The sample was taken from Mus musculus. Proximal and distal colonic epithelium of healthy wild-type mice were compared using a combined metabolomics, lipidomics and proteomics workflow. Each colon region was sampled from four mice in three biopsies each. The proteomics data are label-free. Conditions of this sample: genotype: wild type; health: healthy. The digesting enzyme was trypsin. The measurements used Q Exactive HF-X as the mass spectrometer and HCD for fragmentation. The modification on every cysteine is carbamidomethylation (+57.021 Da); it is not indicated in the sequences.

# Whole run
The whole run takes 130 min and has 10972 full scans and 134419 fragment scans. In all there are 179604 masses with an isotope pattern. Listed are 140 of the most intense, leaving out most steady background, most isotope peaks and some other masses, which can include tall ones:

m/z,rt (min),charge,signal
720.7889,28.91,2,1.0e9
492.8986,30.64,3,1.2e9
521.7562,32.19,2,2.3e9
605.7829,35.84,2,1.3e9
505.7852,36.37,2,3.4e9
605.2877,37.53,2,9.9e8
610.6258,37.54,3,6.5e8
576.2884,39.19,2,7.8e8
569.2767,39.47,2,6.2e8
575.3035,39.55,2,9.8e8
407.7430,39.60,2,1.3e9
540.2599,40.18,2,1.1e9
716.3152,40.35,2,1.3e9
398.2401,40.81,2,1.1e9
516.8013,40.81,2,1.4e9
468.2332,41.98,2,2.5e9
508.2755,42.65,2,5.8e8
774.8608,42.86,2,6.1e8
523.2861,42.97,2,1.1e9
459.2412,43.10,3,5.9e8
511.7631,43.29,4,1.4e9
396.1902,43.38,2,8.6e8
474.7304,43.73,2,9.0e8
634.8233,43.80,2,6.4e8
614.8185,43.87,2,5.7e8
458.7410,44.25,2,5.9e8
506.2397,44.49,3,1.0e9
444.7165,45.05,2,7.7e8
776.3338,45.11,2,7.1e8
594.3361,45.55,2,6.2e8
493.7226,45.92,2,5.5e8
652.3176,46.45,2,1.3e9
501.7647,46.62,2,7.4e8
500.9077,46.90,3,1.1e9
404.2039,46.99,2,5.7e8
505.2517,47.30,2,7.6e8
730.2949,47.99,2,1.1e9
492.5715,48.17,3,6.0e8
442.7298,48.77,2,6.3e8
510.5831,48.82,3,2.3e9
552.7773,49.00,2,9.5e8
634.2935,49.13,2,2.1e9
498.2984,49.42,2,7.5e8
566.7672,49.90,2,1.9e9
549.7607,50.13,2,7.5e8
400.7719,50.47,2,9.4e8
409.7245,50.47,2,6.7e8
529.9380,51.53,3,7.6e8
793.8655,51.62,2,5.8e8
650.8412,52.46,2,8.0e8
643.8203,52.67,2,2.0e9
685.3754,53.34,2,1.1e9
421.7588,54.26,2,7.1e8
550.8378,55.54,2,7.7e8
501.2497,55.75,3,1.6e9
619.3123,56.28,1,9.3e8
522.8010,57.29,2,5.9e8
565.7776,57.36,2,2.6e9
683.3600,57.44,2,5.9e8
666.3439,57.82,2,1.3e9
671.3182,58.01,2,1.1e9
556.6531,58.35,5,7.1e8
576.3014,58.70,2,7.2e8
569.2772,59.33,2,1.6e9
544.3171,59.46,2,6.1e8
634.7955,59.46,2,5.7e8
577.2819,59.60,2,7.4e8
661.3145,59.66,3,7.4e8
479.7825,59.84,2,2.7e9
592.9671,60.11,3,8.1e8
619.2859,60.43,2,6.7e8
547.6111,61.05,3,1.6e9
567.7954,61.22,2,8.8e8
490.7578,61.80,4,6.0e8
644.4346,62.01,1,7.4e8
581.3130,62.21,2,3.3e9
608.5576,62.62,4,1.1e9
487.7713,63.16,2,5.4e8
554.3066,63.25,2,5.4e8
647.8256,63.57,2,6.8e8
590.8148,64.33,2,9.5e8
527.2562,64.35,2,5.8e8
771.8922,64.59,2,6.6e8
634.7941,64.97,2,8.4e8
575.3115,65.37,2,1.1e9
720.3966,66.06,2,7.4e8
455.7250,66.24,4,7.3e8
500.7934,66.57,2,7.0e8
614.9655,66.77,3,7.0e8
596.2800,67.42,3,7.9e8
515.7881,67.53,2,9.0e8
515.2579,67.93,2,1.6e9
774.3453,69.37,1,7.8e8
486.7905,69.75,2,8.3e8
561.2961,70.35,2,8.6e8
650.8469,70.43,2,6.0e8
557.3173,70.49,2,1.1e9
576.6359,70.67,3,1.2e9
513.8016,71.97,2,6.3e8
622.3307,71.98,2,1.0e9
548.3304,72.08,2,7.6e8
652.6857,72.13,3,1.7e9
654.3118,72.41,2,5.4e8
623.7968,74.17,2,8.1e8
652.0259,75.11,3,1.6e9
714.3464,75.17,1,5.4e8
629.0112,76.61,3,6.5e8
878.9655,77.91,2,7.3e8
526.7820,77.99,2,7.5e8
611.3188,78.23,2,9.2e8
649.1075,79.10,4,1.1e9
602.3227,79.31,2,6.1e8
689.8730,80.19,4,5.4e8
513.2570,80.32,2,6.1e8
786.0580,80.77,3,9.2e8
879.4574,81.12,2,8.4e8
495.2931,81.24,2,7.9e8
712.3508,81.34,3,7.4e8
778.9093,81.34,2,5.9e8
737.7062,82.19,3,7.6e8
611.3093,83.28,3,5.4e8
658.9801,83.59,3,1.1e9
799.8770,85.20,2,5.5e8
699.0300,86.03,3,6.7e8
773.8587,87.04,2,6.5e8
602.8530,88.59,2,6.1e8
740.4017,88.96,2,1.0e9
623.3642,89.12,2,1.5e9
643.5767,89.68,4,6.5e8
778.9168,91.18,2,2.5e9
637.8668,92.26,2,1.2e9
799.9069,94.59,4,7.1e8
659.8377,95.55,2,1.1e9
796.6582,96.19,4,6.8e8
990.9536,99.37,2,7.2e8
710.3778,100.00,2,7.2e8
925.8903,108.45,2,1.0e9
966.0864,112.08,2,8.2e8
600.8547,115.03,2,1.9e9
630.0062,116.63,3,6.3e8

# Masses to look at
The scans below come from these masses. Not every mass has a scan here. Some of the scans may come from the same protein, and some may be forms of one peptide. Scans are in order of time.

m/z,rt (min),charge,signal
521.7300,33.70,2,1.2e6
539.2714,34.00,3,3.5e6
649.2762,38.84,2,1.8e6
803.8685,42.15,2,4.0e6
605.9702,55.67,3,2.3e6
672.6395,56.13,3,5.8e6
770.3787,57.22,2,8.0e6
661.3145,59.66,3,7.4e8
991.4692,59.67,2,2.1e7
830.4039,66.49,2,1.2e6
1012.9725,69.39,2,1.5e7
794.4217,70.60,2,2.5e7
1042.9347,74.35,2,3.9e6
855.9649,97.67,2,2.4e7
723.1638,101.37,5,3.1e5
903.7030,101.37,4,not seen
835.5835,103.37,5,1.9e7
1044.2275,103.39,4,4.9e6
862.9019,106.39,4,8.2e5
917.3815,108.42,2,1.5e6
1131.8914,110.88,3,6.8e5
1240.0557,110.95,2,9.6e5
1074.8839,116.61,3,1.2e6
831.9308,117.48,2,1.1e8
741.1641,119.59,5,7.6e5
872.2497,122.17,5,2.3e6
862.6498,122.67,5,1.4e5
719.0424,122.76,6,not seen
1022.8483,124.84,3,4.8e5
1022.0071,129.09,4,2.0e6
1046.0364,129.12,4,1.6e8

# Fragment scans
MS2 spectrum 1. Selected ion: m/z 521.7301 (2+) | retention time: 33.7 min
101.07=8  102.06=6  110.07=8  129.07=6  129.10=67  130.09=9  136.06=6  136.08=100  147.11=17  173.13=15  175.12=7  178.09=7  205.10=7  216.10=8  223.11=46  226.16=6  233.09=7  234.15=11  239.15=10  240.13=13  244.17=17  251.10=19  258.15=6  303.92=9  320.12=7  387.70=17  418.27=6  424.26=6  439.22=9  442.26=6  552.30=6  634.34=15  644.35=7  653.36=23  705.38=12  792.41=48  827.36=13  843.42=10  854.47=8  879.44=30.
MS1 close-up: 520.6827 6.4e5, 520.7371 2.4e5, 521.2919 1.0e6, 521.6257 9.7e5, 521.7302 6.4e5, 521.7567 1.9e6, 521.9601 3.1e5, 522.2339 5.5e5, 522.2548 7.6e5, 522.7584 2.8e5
Shortlist:
1) TNCDLYEK 0.99
Source protein: Albumin (Alb, P07724)
Marked peaks:
147.11	y1
439.22	y3
552.30	y4
827.36	y6
216.10	b2
129.10	y1-H2O
130.09	y1-NH3
258.15	y2-H2O
102.06	immonium E
136.08	immonium Y
Probable co-eluting peptide: YSSASEAISK/2 at m/z 521.76, with y2 234.15, b2 251.10, y4 418.27, y6 634.34, y7 705.38, y8 792.41, y9 879.44

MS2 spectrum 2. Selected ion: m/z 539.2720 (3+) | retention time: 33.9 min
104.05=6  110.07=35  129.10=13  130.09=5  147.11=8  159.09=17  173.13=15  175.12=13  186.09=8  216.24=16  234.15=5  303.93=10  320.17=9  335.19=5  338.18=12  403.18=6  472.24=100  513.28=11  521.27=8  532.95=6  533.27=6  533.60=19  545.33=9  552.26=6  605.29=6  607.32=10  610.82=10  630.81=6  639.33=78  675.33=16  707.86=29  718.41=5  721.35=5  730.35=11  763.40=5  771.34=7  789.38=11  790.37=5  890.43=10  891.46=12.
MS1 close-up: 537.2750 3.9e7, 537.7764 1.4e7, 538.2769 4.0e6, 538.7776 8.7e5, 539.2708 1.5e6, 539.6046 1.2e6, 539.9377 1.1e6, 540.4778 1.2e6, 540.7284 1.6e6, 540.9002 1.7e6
Shortlist:
1) RMDSIAGSERPGPSR 0.90
Source protein: 17S U2 SnRNP complex component HTATSF1 (Htatsf1, Q8BGC0)
Marked peaks:
175.12	y1
513.28	y5
335.19	y6^2+
607.32	y12^2+
730.35	y14^2+
403.18	b3
552.26	b10^2+
721.35	b14^2+
533.27	prec-H2O^3+
533.60	prec-NH3^3+
104.05	immonium M

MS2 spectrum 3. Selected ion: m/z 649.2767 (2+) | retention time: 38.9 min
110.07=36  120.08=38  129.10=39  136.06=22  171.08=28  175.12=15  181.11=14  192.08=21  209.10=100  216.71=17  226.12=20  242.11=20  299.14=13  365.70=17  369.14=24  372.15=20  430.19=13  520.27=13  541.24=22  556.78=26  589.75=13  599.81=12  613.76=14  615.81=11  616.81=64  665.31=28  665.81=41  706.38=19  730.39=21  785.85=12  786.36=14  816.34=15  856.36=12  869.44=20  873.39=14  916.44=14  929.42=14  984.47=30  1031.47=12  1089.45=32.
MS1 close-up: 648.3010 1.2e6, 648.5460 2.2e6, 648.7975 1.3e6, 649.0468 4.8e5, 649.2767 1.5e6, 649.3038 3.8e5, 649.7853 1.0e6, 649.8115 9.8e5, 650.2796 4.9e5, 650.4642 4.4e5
Shortlist:
1) AHCLSEVEHDT 0.99
Source protein: Albumin (Alb, P07724)
Marked peaks:
372.15	y3
816.34	y7
929.42	y8
1089.45	y9
613.76	y10^2+
209.10	b2
369.14	b3
589.75	b10^2+
181.11	a2
110.07	immonium H

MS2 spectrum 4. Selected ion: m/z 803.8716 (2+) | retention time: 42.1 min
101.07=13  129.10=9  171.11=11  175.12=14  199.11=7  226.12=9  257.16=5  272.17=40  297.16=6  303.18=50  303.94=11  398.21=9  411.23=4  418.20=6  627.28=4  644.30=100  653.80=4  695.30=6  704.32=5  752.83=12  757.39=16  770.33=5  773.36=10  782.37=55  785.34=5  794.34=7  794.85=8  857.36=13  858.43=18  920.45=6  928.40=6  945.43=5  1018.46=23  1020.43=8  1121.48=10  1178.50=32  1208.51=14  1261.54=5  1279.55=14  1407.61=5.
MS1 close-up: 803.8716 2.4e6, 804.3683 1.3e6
Shortlist:
1) (carb)-VGTKCCTLPEDQR 0.85
2) something unlisted 0.15
Source protein: Albumin (Alb, P07724)
Marked peaks:
175.12	y1
303.18	y2
418.20	y3
644.30	y5
757.39	y6
858.43	y7
1018.46	y8
1178.50	y9
653.80	y10^2+
704.32	y11^2+
627.28	y5-NH3
411.23	b4-H2O
945.43	b8-H2O
101.07	immonium Q

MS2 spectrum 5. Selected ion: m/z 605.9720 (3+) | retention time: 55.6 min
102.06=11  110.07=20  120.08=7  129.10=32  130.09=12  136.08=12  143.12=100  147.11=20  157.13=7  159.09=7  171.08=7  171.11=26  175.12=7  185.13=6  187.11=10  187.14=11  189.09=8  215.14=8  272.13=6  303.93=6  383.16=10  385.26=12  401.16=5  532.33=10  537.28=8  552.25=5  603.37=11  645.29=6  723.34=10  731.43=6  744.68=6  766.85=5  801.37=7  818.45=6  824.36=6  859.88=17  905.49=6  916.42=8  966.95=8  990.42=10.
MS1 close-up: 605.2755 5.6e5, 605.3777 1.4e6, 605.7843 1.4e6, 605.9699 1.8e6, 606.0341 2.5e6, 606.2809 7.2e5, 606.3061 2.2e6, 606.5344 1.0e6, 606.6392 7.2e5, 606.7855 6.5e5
Shortlist:
1) RDPPAADSTSSQAFPLR 0.99
Source protein: a variant or close relative of Gag-Pol polyprotein (gag-pro-pol, G4V4Z1)
Marked peaks:
175.12	y1
385.26	y3
532.33	y4
603.37	y5
731.43	y6
818.45	y7
905.49	y8
272.13	b2
537.28	b5
723.34	b7
120.08	immonium F

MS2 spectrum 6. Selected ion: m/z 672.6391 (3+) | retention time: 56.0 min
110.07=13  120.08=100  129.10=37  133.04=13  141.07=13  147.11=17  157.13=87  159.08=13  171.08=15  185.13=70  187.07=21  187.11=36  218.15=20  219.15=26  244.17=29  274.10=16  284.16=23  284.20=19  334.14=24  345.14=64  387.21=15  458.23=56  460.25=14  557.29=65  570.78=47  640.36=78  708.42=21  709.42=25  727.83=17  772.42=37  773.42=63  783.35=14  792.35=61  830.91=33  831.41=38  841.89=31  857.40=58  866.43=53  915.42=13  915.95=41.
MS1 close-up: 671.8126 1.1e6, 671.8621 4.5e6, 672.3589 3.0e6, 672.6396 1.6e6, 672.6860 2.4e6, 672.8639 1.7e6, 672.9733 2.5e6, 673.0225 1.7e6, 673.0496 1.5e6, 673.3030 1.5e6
Shortlist:
1) ADFVEDQEVCKNYAEAK 0.90
Source protein: Albumin (Alb, P07724)
Marked peaks:
147.11	y1
218.15	y2
727.83	y12^2+
792.35	y13^2+
841.89	y14^2+
915.42	y15^2+
187.07	b2
334.14	b3
129.10	y1-H2O
783.35	y13-H2O^2+
159.08	a2
120.08	immonium F
133.04	immonium C(cam)

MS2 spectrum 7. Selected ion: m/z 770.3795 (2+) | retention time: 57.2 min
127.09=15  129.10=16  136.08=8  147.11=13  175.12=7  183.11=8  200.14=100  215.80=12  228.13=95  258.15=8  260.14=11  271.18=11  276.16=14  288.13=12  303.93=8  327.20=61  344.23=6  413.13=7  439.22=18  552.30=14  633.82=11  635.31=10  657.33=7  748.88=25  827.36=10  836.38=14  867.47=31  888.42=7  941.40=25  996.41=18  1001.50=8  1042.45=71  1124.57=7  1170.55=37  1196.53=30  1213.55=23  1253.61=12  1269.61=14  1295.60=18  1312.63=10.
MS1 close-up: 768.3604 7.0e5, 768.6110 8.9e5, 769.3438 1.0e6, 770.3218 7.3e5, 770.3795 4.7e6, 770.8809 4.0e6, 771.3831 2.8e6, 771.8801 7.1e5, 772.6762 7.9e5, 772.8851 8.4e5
Compared with scan 1, this peptide measures about 497.30 Da heavier. Shared peaks include scan 1's y1, y3, y4 and y6.
Shortlist:
1) NLVK(carb)TNCDLYEK 0.90
Source protein: Albumin (Alb, P07724)
Marked peaks:
147.11	y1
276.16	y2
439.22	y3
552.30	y4
827.36	y6
941.40	y7
1042.45	y8
1213.55	y9
1312.63	y10
228.13	b2
327.20	b3
129.10	y1-H2O
258.15	y2-H2O
1196.53	y9-NH3
1295.60	y10-NH3
200.14	a2
271.18	int(VK(carb))
136.08	immonium Y

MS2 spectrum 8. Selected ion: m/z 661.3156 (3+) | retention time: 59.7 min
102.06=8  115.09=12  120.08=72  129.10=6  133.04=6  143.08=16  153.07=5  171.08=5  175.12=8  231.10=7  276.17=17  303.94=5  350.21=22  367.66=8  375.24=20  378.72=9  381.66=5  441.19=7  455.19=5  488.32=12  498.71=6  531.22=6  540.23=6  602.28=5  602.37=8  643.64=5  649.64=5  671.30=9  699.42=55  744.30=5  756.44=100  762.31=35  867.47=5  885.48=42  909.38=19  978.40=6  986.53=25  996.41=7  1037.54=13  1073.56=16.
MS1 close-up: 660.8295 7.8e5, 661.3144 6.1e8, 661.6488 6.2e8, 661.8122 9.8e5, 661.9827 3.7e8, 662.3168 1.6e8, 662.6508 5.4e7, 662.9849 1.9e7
Shortlist:
1) AADKDTCFSTEGPNLVTR 0.99
Source protein: Albumin (Alb, P07724)
Marked peaks:
175.12	y1
276.17	y2
375.24	y3
488.32	y4
699.42	y6
350.21	y6^2+
756.44	y7
378.72	y7^2+
885.48	y8
986.53	y9
1073.56	y10
143.08	b2
602.28	b6
762.31	b7
381.66	b7^2+
909.38	b8
455.19	b8^2+
996.41	b9
498.71	b9^2+
867.47	y8-H2O
744.30	b7-H2O
978.40	b9-H2O
540.23	b10-H2O^2+
115.09	a2
231.10	int(TE)
102.06	immonium E
120.08	immonium F
133.04	immonium C(cam)

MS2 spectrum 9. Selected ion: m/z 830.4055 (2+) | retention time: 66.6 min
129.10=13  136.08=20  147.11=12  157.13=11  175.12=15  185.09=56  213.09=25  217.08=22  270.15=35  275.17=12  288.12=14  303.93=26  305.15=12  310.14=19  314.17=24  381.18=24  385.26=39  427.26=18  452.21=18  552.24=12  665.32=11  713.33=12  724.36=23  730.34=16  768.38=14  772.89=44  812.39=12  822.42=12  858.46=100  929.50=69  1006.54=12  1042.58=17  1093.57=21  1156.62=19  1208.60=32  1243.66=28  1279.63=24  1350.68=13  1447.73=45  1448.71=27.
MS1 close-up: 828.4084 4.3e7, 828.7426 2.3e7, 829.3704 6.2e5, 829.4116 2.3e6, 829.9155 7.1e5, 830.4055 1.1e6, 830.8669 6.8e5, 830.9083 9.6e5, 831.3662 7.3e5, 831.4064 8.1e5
Compared with scan 5, the neutral mass is about 156.10 Da lighter. Shared peaks include scan 5's y1 and y3. Shifted by that mass: that scan's b5 to 381.18 (b4 here).
Shortlist:
1) DPPAADSTSSQAFPLR 0.99
Source protein: a variant or close relative of Gag-Pol polyprotein (gag-pro-pol, G4V4Z1)
Marked peaks:
175.12	y1
385.26	y3
1006.54	y9
1093.57	y10
1208.60	y11
1279.63	y12
1350.68	y13
1447.73	y14
724.36	y14^2+
772.89	y15^2+
213.09	b2
310.14	b3
381.18	b4
452.21	b5
185.09	a2

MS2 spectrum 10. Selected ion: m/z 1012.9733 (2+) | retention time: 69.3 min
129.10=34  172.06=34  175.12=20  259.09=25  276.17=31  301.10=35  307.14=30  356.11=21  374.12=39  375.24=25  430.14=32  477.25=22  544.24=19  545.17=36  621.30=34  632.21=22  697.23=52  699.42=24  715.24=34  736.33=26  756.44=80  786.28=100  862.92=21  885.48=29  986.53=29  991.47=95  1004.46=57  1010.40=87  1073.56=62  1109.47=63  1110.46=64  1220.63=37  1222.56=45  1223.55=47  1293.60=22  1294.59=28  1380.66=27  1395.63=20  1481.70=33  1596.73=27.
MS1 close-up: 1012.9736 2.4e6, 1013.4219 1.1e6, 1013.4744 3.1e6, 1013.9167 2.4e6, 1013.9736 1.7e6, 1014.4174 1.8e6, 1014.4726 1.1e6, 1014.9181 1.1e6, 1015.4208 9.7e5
Against scan 8, the neutral mass is about 43.01 Da heavier. Recurring here: scan 8's y1, y2, y3, y6, y7, y8, y9 and y10.
Shortlist:
1) (carb)-AADKDTCFSTEGPNLVTR 0.70
2) AADK(carb)DTCFSTEGPNLVTR 0.15
3) something unlisted 0.15
Same sequence; the site is what is uncertain.
Source protein: Albumin (Alb, P07724)
Marked peaks (best match):
175.12	y1
276.17	y2
375.24	y3
699.42	y6
756.44	y7
885.48	y8
986.53	y9
1073.56	y10
1220.63	y11
1380.66	y12
1481.70	y13
1596.73	y14
862.92	y15^2+
544.24	b5
1004.46	prec-NH3^2+

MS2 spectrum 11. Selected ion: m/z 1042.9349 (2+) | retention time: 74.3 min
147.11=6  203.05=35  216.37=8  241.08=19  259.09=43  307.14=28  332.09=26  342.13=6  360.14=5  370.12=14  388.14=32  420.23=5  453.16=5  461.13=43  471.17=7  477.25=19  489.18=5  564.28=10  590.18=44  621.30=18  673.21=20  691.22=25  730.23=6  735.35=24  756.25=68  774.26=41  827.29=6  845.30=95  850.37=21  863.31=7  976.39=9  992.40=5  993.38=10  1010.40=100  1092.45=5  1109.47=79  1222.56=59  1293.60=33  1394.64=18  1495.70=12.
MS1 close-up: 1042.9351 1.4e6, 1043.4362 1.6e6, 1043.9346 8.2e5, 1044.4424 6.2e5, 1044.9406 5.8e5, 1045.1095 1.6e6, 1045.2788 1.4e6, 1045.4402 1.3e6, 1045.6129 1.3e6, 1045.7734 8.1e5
Shortlist:
1) (ac)-CEEETTALVCDNGSGLCK 0.99
Source protein: Actin, gamma-enteric smooth muscle (Actg2, P63268)
Marked peaks:
147.11	y1
307.14	y2
420.23	y3
477.25	y4
564.28	y5
621.30	y6
735.35	y7
850.37	y8
1010.40	y9
1109.47	y10
1222.56	y11
1293.60	y12
1394.64	y13
1495.70	y14
203.05	b1
332.09	b2
461.13	b3
590.18	b4
691.22	b5
863.31	b7
976.39	b8
992.40	y9-H2O
993.38	y9-NH3
1092.45	y10-NH3
673.21	b5-H2O
774.26	b6-H2O
845.30	b7-H2O
241.08	int(EE-H2O)
259.09	int(EE)
342.13	int(EET-H2O)
360.14	int(EET)
370.12	int(EEE-H2O)
388.14	int(EEE)
489.18	int(EEET)

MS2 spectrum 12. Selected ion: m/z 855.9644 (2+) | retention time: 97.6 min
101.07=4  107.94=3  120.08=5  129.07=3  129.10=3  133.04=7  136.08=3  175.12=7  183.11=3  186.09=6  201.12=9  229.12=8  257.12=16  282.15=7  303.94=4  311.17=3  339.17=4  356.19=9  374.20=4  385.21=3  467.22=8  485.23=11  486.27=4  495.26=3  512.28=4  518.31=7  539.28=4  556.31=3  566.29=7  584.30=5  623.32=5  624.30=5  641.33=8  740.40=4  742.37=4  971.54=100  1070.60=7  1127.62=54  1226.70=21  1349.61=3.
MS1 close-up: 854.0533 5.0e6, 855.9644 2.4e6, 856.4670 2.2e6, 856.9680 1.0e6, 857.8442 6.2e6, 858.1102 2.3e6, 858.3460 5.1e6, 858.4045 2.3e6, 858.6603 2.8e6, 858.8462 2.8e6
Shortlist:
1) EVAGQVGVPLQDLMVR 0.90
Source protein: Aspartyl aminopeptidase (Dnpep, Q9Z2W0)
Marked peaks:
175.12	y1
518.31	y4
971.54	y8
486.27	y8^2+
1070.60	y9
1127.62	y10
1226.70	y11
229.12	b2
485.23	b5
584.30	b6
641.33	b7
740.40	b8
282.15	b3-H2O
339.17	b4-H2O
566.29	b6-H2O
623.32	b7-H2O
624.30	b7-NH3
201.12	a2
556.31	a6
129.07	int(AG)
186.09	int(GQ)
257.12	int(AGQ)
356.19	int(VAGQ)
101.07	immonium Q

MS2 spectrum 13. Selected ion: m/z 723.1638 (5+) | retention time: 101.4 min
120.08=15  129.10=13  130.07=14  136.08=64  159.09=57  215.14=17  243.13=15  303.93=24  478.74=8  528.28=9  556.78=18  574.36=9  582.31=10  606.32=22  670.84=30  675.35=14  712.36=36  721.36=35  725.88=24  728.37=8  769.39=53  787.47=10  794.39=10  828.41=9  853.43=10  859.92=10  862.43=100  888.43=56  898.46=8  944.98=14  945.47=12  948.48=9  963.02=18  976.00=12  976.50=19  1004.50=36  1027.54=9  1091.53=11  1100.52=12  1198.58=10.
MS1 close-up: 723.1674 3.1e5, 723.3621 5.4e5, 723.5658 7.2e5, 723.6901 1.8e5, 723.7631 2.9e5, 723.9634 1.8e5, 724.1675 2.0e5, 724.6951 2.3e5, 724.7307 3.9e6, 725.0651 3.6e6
Shortlist:
1) RSQVGYHQVGVETYGGGIWSTWFDRDLTLAGR 0.99
Source protein: Aspartyl aminopeptidase (Dnpep, Q9Z2W0)
Marked peaks:
582.31	y10^2+
675.35	y11^2+
725.88	y12^2+
769.39	y13^2+
862.43	y14^2+
976.00	y17^2+
1004.50	y18^2+
828.41	b7
478.74	b8^2+
528.28	b9^2+
556.78	b10^2+
606.32	b11^2+
670.84	b12^2+
721.36	b13^2+
859.92	b16^2+
888.43	b17^2+
944.98	b18^2+
853.43	y14-H2O^2+
712.36	b13-H2O^2+
794.39	b14-NH3^2+
215.14	int(LT)
120.08	immonium F
136.08	immonium Y
159.09	immonium W
976.50	y17^2+ isotope

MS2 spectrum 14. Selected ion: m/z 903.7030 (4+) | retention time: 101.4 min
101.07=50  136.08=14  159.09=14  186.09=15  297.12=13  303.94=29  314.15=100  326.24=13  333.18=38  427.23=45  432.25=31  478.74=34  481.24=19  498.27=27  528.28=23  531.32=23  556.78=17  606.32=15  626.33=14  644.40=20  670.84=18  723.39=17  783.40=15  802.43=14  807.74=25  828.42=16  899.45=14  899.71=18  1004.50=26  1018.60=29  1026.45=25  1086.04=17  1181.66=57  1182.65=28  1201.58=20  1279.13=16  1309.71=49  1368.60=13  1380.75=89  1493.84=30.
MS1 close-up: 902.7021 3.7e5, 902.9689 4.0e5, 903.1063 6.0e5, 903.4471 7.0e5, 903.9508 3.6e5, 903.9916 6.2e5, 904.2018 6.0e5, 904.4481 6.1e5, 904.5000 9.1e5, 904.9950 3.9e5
The same neutral mass as scan 13, in a different charge state and at about the same time. Shared peaks include scan 13's b7, b8^2+, b9^2+, b10^2+, b11^2+, b12^2+ and y18^2+.
Shortlist:
1) RSQVGYHQVGVETYGGGIWSTWFDRDLTLAGR 0.90
Source protein: Aspartyl aminopeptidase (Dnpep, Q9Z2W0)
Marked peaks:
1004.50	y18^2+
1086.04	y19^2+
1279.13	y23^2+
828.42	b7
478.74	b8^2+
528.28	b9^2+
556.78	b10^2+
606.32	b11^2+
670.84	b12^2+
481.24	b13^3+
899.45	prec-NH3^4+
101.07	immonium Q
136.08	immonium Y
159.09	immonium W
899.71	prec-NH3^4+ isotope
Probable co-eluting peptide: NAQLAQYNFILVVGEK/2 at m/z 904.00, with b2 186.09, b3 314.15, y3 333.18, b4 427.23, y4 432.25, b5 498.27, y5 531.32, b6 626.33, y6 644.40, y9 1018.60, y10 1181.66, y11 1309.71, y12 1380.75, y13 1493.84

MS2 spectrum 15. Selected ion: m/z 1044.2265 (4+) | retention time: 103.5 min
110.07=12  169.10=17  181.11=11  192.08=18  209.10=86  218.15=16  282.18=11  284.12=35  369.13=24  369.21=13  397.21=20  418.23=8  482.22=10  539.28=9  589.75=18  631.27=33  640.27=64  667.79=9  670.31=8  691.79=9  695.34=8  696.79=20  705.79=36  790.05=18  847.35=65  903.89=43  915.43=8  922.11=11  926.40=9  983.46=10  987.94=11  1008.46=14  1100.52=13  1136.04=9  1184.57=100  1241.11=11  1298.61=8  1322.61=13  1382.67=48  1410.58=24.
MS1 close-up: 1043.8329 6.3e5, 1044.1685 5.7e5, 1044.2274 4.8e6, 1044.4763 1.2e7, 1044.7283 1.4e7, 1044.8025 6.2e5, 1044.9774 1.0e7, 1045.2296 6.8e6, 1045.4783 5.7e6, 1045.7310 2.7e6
Compared with scan 3, this peptide measures about 2876.34 Da heavier. The peaks in common include scan 3's b2, b3 and b10^2+.
Shortlist:
1) AHCLSEVEHDTMPADLPAIAADFVEDQEVCKNYAEAK 0.99
Source protein: Albumin (Alb, P07724)
Marked peaks:
218.15	y2
418.23	y4
695.34	y6
983.46	y8
915.43	y15^2+
1008.46	y17^2+
1100.52	y19^2+
1136.04	y20^2+
1184.57	y21^2+
790.05	y21^3+
1241.11	y22^2+
1298.61	y23^2+
1382.67	y25^2+
922.11	y25^3+
1322.61	y35^3+
209.10	b2
369.13	b3
482.22	b4
926.40	b8
589.75	b10^2+
640.27	b11^2+
1410.58	b12
705.79	b12^2+
847.35	b15^2+
903.89	b16^2+
987.94	b18^2+
631.27	b11-H2O^2+
696.79	b12-H2O^2+
181.11	a2
169.10	int(PA)
282.18	int(LPA)
284.12	int(PAD)
397.21	int(PADL)
539.28	int(PAIAAD)
110.07	immonium H

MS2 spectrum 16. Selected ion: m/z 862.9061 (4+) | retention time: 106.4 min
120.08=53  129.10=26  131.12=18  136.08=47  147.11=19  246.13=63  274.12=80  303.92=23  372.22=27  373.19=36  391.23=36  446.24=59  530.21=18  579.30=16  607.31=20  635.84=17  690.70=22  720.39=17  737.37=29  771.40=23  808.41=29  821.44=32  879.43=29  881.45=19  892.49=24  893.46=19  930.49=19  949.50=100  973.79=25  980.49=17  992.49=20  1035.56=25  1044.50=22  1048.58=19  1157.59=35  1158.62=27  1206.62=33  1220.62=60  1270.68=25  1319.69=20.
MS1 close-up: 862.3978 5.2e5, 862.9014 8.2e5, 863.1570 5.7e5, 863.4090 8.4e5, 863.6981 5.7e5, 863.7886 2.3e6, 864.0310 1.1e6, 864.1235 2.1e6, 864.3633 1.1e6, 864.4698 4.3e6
Shortlist:
1) NMFHPMDFEDDPLVLNEIREDLRVECSK 0.60
2) something unlisted 0.40
Source protein: 17S U2 SnRNP complex component HTATSF1 (Htatsf1, Q8BGC0), if the peptide is right
Marked peaks:
147.11	y1
446.24	y7^2+
930.49	y15^2+
1035.56	y17^2+
690.70	y17^3+
973.79	y24^3+
530.21	b4
129.10	y1-H2O
120.08	immonium F
Probable co-eluting peptide: CIVVEEGKEILVGDVGATITDPFK/3 at m/z 863.79, with b2 274.12, b3 373.19, y3 391.23, y5 607.31, y7 821.44, y9 949.50, b9 1044.50, b10 1157.59, y12 1220.62, b11 1270.68, y13 1319.69

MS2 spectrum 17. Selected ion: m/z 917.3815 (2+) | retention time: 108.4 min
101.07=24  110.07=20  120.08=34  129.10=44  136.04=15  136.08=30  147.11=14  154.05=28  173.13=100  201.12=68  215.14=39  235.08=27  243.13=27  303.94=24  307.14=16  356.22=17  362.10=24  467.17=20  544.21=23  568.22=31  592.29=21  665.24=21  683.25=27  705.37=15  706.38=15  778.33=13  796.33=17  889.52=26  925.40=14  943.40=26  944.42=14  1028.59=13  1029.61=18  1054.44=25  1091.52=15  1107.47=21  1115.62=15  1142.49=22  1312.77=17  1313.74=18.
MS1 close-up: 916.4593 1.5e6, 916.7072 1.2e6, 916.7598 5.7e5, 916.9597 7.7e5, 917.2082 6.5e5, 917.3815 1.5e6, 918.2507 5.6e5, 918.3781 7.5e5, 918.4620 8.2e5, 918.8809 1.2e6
Shortlist:
1) TVMDDFAQ(-nh3)FLDTCCK 0.60
2) something unlisted 0.40
Source protein: Albumin (Alb, P07724), if the peptide is right
Marked peaks:
147.11	y1
307.14	y2
467.17	y3
568.22	y4
683.25	y5
796.33	y6
943.40	y7
1054.44	y8
201.12	b2
129.10	y1-H2O
665.24	y5-H2O
778.33	y6-H2O
925.40	y7-H2O
1107.47	y9-H2O
544.21	b5-H2O
173.13	a2
362.10	int(MDD)
120.08	immonium F

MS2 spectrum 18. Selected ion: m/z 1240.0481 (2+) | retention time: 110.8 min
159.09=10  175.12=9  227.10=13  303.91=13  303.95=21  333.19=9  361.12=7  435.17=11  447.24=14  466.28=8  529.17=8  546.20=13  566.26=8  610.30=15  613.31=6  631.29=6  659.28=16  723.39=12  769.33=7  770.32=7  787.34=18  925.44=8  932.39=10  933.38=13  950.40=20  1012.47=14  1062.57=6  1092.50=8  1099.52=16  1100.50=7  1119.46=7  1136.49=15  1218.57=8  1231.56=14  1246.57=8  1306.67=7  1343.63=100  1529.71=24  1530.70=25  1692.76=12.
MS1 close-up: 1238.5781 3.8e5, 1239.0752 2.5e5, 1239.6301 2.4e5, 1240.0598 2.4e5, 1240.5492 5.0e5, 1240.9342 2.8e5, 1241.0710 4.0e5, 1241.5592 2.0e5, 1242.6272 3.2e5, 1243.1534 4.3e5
Shortlist:
1) MGGDGQLQYWPFSSSDLYNWK 0.90
Source protein: Gag-Pol polyprotein (gag-pro-pol, G4V4Z1)
Marked peaks:
333.19	y2
447.24	y3
610.30	y4
723.39	y5
925.44	y7
1012.47	y8
1099.52	y9
1246.57	y10
1343.63	y11
1529.71	y12
1692.76	y13
361.12	b4
546.20	b6
659.28	b7
787.34	b8
950.40	b9
1136.49	b10
529.17	b6-NH3
769.33	b8-H2O
770.32	b8-NH3
932.39	b9-H2O
933.38	b9-NH3
1119.46	b10-NH3
631.29	a7
1231.56	prec-NH3^2+
159.09	immonium W
1530.70	y12 isotope

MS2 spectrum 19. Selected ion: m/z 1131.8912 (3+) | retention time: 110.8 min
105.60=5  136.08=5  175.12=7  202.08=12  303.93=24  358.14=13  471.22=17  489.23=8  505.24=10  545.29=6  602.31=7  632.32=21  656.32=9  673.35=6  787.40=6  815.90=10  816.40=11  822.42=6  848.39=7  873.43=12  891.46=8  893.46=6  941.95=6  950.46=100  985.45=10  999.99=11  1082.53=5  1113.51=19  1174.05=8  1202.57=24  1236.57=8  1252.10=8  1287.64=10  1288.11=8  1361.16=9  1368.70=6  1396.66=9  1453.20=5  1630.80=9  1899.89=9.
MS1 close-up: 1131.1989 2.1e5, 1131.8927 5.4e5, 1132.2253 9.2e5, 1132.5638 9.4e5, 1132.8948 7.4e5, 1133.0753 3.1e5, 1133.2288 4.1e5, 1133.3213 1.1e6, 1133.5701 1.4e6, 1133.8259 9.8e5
Shortlist:
1) NSSSIIAFAVGGQYVPGN(deam)GFSLIGAHTDSPCLR 0.98
Source protein: Aspartyl aminopeptidase (Dnpep, Q9Z2W0)
Marked peaks:
175.12	y1
545.29	y4
632.32	y5
848.39	y7
985.45	y8
1113.51	y10
787.40	y14^2+
1630.80	y15
815.90	y15^2+
873.43	y16^2+
1899.89	y18
950.46	y18^2+
999.99	y19^2+
1174.05	y22^2+
1202.57	y23^2+
1252.10	y24^2+
1287.64	y25^2+
1361.16	y26^2+
1396.66	y27^2+
1453.20	y28^2+
202.08	b2
489.23	b5
602.31	b6
673.35	b7
891.46	b9
941.95	y18-NH3^2+
358.14	b4-H2O
471.22	b5-H2O
656.32	b7-NH3
136.08	immonium Y
816.40	y15^2+ isotope

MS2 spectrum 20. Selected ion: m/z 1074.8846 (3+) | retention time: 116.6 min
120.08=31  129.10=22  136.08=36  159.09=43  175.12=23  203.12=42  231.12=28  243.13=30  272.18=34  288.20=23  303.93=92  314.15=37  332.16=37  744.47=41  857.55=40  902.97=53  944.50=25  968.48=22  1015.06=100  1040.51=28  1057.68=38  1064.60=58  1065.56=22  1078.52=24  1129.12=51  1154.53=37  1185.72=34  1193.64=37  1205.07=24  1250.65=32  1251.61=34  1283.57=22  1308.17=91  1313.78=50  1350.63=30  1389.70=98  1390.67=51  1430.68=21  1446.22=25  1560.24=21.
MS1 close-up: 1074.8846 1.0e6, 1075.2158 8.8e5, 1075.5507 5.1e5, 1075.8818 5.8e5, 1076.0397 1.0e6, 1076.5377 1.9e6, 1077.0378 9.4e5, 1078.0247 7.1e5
Shortlist:
1) MVTLYDNEEVGSESAQGAQSLLTELILRR 0.90
Source protein: Aspartyl aminopeptidase (Dnpep, Q9Z2W0)
Marked peaks:
175.12	y1
1015.06	y19^2+
1064.60	y20^2+
1129.12	y21^2+
1193.64	y22^2+
1250.65	y23^2+
1308.17	y24^2+
1389.70	y25^2+
231.12	b2
332.16	b3
314.15	b3-H2O
203.12	a2
243.13	int(EL)
136.08	immonium Y

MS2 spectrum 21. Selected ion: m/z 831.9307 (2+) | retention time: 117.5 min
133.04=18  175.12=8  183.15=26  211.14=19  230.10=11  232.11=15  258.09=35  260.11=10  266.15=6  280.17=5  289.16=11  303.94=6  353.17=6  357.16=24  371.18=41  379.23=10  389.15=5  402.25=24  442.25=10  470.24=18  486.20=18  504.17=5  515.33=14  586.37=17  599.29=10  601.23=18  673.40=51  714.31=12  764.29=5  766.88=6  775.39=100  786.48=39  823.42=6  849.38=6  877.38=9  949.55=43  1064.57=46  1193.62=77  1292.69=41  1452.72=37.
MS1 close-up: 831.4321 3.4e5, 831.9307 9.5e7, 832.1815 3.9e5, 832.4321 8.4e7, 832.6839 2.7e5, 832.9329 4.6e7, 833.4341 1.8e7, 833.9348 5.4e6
Shortlist:
1) LPCVEDYLSAILNR 0.99
Source protein: Albumin (Alb, P07724)
Marked peaks:
175.12	y1
289.16	y2
402.25	y3
515.33	y4
586.37	y5
673.40	y6
786.48	y7
949.55	y8
1064.57	y9
1193.62	y10
1292.69	y11
1452.72	y12
775.39	y13^2+
211.14	b2
371.18	b3
470.24	b4
599.29	b5
714.31	b6
877.38	b7
766.88	y13-NH3^2+
353.17	b3-H2O
183.15	a2
442.25	a4
849.38	a7
823.42	prec-NH3^2+
230.10	int(PC-CO)
232.11	int(CV-CO)
258.09	int(PC)
260.11	int(CV)
357.16	int(PCV)
389.15	int(CVE)
486.20	int(PCVE)
504.17	int(CVED)
601.23	int(PCVED)
764.29	int(PCVEDY)
133.04	immonium C(cam)

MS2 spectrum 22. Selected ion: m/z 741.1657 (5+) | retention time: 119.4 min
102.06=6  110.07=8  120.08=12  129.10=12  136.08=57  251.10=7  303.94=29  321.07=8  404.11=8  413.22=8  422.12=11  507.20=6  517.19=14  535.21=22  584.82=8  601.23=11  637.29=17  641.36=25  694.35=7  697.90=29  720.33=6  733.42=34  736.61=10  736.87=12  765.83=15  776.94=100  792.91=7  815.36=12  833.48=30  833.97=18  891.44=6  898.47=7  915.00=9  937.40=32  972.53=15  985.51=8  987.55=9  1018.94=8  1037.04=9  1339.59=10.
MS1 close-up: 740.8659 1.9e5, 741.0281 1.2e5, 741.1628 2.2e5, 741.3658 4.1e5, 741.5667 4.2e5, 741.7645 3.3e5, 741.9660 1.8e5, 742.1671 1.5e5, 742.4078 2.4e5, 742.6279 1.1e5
Shortlist:
1) CCTLPEDQRLPCVEDYLSAILNRVCLLHEK 0.99
Source protein: Albumin (Alb, P07724)
Marked peaks:
413.22	y3
898.47	y7
584.82	y9^2+
641.36	y10^2+
697.90	y11^2+
733.42	y12^2+
776.94	y13^2+
833.48	y14^2+
915.00	y15^2+
972.53	y16^2+
1037.04	y17^2+
321.07	b2
422.12	b3
535.21	b4
637.29	b10^2+
765.83	b12^2+
815.36	b13^2+
937.40	b15^2+
1018.94	b16^2+
129.10	y1-H2O
404.11	b3-H2O
517.19	b4-H2O
507.20	a4
601.23	int(PCVED)
102.06	immonium E
110.07	immonium H
136.08	immonium Y

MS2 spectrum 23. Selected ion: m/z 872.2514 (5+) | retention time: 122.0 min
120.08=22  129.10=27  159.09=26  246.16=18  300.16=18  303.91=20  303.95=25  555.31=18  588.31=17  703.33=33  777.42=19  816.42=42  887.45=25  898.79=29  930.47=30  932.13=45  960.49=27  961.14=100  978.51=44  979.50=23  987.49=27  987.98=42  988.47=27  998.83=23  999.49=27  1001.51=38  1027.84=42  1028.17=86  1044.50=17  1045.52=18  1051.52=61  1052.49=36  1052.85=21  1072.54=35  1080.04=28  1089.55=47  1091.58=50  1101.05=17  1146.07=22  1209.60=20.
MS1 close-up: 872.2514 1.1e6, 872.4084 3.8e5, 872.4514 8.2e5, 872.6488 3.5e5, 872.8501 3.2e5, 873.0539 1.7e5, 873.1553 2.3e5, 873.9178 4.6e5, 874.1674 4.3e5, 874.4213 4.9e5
Shortlist: none found

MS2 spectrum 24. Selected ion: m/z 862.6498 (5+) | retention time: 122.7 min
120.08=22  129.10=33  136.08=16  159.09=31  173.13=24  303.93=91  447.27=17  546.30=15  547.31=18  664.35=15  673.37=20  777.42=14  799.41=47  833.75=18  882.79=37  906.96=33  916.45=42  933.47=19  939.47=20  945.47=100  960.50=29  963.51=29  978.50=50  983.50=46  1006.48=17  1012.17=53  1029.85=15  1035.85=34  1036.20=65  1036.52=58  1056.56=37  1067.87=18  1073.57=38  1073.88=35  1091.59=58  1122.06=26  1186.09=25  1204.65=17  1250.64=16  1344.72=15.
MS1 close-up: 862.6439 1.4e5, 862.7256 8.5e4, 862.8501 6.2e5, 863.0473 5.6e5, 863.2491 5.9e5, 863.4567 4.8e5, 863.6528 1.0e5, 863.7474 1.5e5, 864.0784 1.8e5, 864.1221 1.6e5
Shortlist:
1) KYSVWIGGSILASLSTFQQMWISKPEYDEAGPSIVHRK 0.90
Source protein: Actin, gamma-enteric smooth muscle (Actg2, P63268)
Marked peaks:
447.27	y8^2+
547.31	y10^2+
799.41	y14^2+
906.96	y16^2+
963.51	y17^2+
1056.56	y18^2+
1122.06	y19^2+
1186.09	y20^2+
833.75	y21^3+
882.79	y22^3+
916.45	y23^3+
945.47	y24^3+
1012.17	y26^3+
1035.85	y27^3+
664.35	b5
777.42	b6
978.50	b9
1091.59	b10
546.30	b10^2+
1204.65	b11
129.10	y1-H2O
960.50	b9-H2O
1073.57	b10-H2O
1344.72	b13-H2O
673.37	b13-NH3^2+
120.08	immonium F
136.08	immonium Y
159.09	immonium W

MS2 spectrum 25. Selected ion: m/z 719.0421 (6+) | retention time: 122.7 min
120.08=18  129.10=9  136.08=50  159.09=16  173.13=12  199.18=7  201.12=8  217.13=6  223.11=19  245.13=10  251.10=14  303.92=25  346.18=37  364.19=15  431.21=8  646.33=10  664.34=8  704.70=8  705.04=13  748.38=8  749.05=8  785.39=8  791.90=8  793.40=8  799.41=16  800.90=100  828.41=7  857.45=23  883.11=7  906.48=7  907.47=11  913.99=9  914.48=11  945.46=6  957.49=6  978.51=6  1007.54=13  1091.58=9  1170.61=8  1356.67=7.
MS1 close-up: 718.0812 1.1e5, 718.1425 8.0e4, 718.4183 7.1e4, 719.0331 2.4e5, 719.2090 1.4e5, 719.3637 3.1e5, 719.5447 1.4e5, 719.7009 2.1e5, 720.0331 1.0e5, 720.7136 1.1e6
The same neutral mass as scan 24, in a different charge state and at about the same time. The peaks in common include that scan's b5, b9, b10, y14^2+ and y24^3+.
Shortlist:
1) KYSVWIGGSILASLSTFQQMWISKPEYDEAGPSIVHRK 0.60
2) something unlisted 0.40
Source protein: Actin, gamma-enteric smooth muscle (Actg2, P63268), if the peptide is right
Marked peaks:
799.41	y14^2+
704.70	y18^3+
748.38	y19^3+
945.46	y24^3+
664.34	b5
978.51	b9
1091.58	b10
129.10	y1-H2O
646.33	b5-H2O
431.21	int(MWI)
120.08	immonium F
136.08	immonium Y
159.09	immonium W

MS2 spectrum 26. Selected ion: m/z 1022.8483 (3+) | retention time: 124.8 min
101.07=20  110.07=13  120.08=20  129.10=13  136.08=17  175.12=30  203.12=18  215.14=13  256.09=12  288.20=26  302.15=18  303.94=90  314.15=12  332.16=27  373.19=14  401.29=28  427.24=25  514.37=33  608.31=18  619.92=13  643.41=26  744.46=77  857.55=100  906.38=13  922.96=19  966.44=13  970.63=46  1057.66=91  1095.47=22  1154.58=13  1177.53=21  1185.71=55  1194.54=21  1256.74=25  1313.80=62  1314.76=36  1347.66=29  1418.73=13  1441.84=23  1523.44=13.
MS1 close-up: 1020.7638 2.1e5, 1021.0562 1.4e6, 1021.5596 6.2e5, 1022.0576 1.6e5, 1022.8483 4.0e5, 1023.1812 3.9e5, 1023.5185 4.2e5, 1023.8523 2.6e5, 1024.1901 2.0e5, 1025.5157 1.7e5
Shortlist:
1) MVTLYDNEEVGSESAQGAQSLLTELILR 0.99
Source protein: Aspartyl aminopeptidase (Dnpep, Q9Z2W0)
Marked peaks:
175.12	y1
288.20	y2
401.29	y3
514.37	y4
643.41	y5
744.46	y6
857.55	y7
970.63	y8
1057.66	y9
1185.71	y10
1256.74	y11
1313.80	y12
1441.84	y13
1418.73	y26^2+
332.16	b3
608.31	b5
966.44	b8
1095.47	b9
1194.54	b10
314.15	b3-H2O
427.24	b4-H2O
1177.53	b10-NH3
203.12	a2
215.14	int(TL)
101.07	immonium Q
136.08	immonium Y

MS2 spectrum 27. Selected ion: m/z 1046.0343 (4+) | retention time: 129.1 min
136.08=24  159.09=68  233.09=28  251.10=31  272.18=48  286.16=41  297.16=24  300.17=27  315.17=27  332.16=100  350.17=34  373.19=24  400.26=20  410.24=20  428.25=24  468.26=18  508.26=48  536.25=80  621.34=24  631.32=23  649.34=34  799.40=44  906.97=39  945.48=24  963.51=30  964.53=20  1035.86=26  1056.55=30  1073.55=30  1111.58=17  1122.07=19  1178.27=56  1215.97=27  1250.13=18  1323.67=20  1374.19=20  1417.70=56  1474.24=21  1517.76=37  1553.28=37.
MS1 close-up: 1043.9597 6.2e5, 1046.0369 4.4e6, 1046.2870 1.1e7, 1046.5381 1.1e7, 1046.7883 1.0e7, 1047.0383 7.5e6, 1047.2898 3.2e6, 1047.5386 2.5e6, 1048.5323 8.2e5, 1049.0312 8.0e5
Relative to scan 24, this peptide measures about 128.10 Da lighter. Recurring here: that scan's y14^2+, y16^2+, y18^2+, y19^2+, y24^3+ and y27^3+. Shifted by that mass: scan 24's b5 to 536.25 (b4 here).
Shortlist:
1) YSVWIGGSILASLSTFQQMWISKPEYDEAGPSIVHRK 0.90
Source protein: Actin, gamma-enteric smooth muscle (Actg2, P63268)
Marked peaks:
799.40	y14^2+
906.97	y16^2+
1056.55	y18^2+
1122.07	y19^2+
1250.13	y21^2+
1323.67	y22^2+
1374.19	y23^2+
1417.70	y24^2+
945.48	y24^3+
1474.24	y25^2+
1517.76	y26^2+
1553.28	y27^2+
1035.86	y27^3+
1073.55	y28^3+
1178.27	y32^3+
1215.97	y33^3+
251.10	b2
350.17	b3
536.25	b4
649.34	b5
233.09	b2-H2O
332.16	b3-H2O
631.32	b5-H2O
508.26	a4
621.34	a5
272.18	int(WI-CO)
286.16	int(VW)
300.17	int(WI)
315.17	int(IGGS)
373.19	int(SVW)
136.08	immonium Y
159.09	immonium W

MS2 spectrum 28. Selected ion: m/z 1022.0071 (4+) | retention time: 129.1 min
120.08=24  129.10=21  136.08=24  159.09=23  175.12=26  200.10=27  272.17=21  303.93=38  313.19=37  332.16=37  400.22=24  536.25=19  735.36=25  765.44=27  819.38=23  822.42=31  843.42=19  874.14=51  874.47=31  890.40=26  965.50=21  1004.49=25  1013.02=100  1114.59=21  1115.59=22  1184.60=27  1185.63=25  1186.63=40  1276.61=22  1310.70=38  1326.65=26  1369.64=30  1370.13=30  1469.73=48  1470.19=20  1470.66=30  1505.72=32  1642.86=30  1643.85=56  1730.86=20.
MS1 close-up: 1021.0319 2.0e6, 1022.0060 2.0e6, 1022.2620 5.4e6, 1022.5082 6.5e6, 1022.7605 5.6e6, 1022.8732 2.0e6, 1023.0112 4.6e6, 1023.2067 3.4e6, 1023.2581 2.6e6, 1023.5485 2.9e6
Shortlist:
1) YSVWIGGSILASLSTFQQMW(diox)ISKPEYDEAGPSIVHR 0.30
2) something unlisted 0.70
Source protein: Actin, gamma-enteric smooth muscle (Actg2, P63268), if the peptide is right
Marked peaks:
175.12	y1
765.44	y7
965.50	y9
1469.73	y13
735.36	y13^2+
1369.64	y23^2+
536.25	b4
332.16	b3-H2O
313.19	int(SKP)
120.08	immonium F
136.08	immonium Y
159.09	immonium W

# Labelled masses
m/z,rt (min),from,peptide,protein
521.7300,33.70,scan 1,TNCDLYEK,Alb
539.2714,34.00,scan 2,RMDSIAGSERPGPSR,Htatsf1
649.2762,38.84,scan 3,AHCLSEVEHDT,Alb
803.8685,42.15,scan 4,(carb)-VGTKCCTLPEDQR,Alb
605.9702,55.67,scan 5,RDPPAADSTSSQAFPLR,a variant or close relative of gag-pro-pol
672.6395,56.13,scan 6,ADFVEDQEVCKNYAEAK,Alb
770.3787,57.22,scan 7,NLVK(carb)TNCDLYEK,Alb
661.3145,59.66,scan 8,AADKDTCFSTEGPNLVTR,Alb
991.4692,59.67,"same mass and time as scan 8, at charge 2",AADKDTCFSTEGPNLVTR,Alb
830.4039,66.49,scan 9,DPPAADSTSSQAFPLR,a variant or close relative of gag-pro-pol
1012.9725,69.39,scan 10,(carb)-AADKDTCFSTEGPNLVTR (site uncertain),Alb
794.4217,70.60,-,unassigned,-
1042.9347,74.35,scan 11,(ac)-CEEETTALVCDNGSGLCK,Actg2
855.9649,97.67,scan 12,EVAGQVGVPLQDLMVR,Dnpep
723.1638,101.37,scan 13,RSQVGYHQVGVETYGGGIWSTWFDRDLTLAGR,Dnpep
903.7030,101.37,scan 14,RSQVGYHQVGVETYGGGIWSTWFDRDLTLAGR,Dnpep
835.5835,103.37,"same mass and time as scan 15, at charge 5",AHCLSEVEHDTMPADLPAIAADFVEDQEVCKNYAEAK,Alb
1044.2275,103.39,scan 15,AHCLSEVEHDTMPADLPAIAADFVEDQEVCKNYAEAK,Alb
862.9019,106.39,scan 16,NMFHPMDFEDDPLVLNEIREDLRVECSK (uncertain),"Htatsf1, if the peptide is right"
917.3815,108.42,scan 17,TVMDDFAQ(-nh3)FLDTCCK (uncertain),"Alb, if the peptide is right"
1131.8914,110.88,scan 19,NSSSIIAFAVGGQYVPGN(deam)GFSLIGAHTDSPCLR,Dnpep
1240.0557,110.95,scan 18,MGGDGQLQYWPFSSSDLYNWK,gag-pro-pol
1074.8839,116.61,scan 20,MVTLYDNEEVGSESAQGAQSLLTELILRR,Dnpep
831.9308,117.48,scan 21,LPCVEDYLSAILNR,Alb
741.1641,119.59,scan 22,CCTLPEDQRLPCVEDYLSAILNRVCLLHEK,Alb
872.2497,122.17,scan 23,unassigned,-
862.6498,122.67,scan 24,KYSVWIGGSILASLSTFQQMWISKPEYDEAGPSIVHRK,Actg2
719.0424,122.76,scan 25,KYSVWIGGSILASLSTFQQMWISKPEYDEAGPSIVHRK (uncertain),"Actg2, if the peptide is right"
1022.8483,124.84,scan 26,MVTLYDNEEVGSESAQGAQSLLTELILR,Dnpep
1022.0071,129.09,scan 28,YSVWIGGSILASLSTFQQMW(diox)ISKPEYDEAGPSIVHR (only a guess),"Actg2, if the peptide is right"
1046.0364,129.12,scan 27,YSVWIGGSILASLSTFQQMWISKPEYDEAGPSIVHRK,Actg2

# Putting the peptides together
- Scans 1, 3, 4, 6, 7, 8, 10, 15, 21 and 22: 9 peptides of Albumin (Alb, P07724). These scans cover residues 311-347, 410-421, 457-490 and 585-602 of its 608 residues. Scan 17 may belong here too.
- Scans 5, 9 and 18: 3 peptides of Gag-Pol polyprotein (gag-pro-pol, G4V4Z1) or of its close relatives.
- Scans 11, 24 and 27: 3 peptides of Actin, gamma-enteric smooth muscle (Actg2, P63268). These scans cover residues 2-19 and 337-374 of its 376 residues. Scans 25 and 28 may belong here too.
- Scans 12, 13, 14, 19, 20 and 26: 5 peptides of Aspartyl aminopeptidase (Dnpep, Q9Z2W0). These scans cover residues 67-99, 106-137, 292-320 and 391-406 of its 473 residues.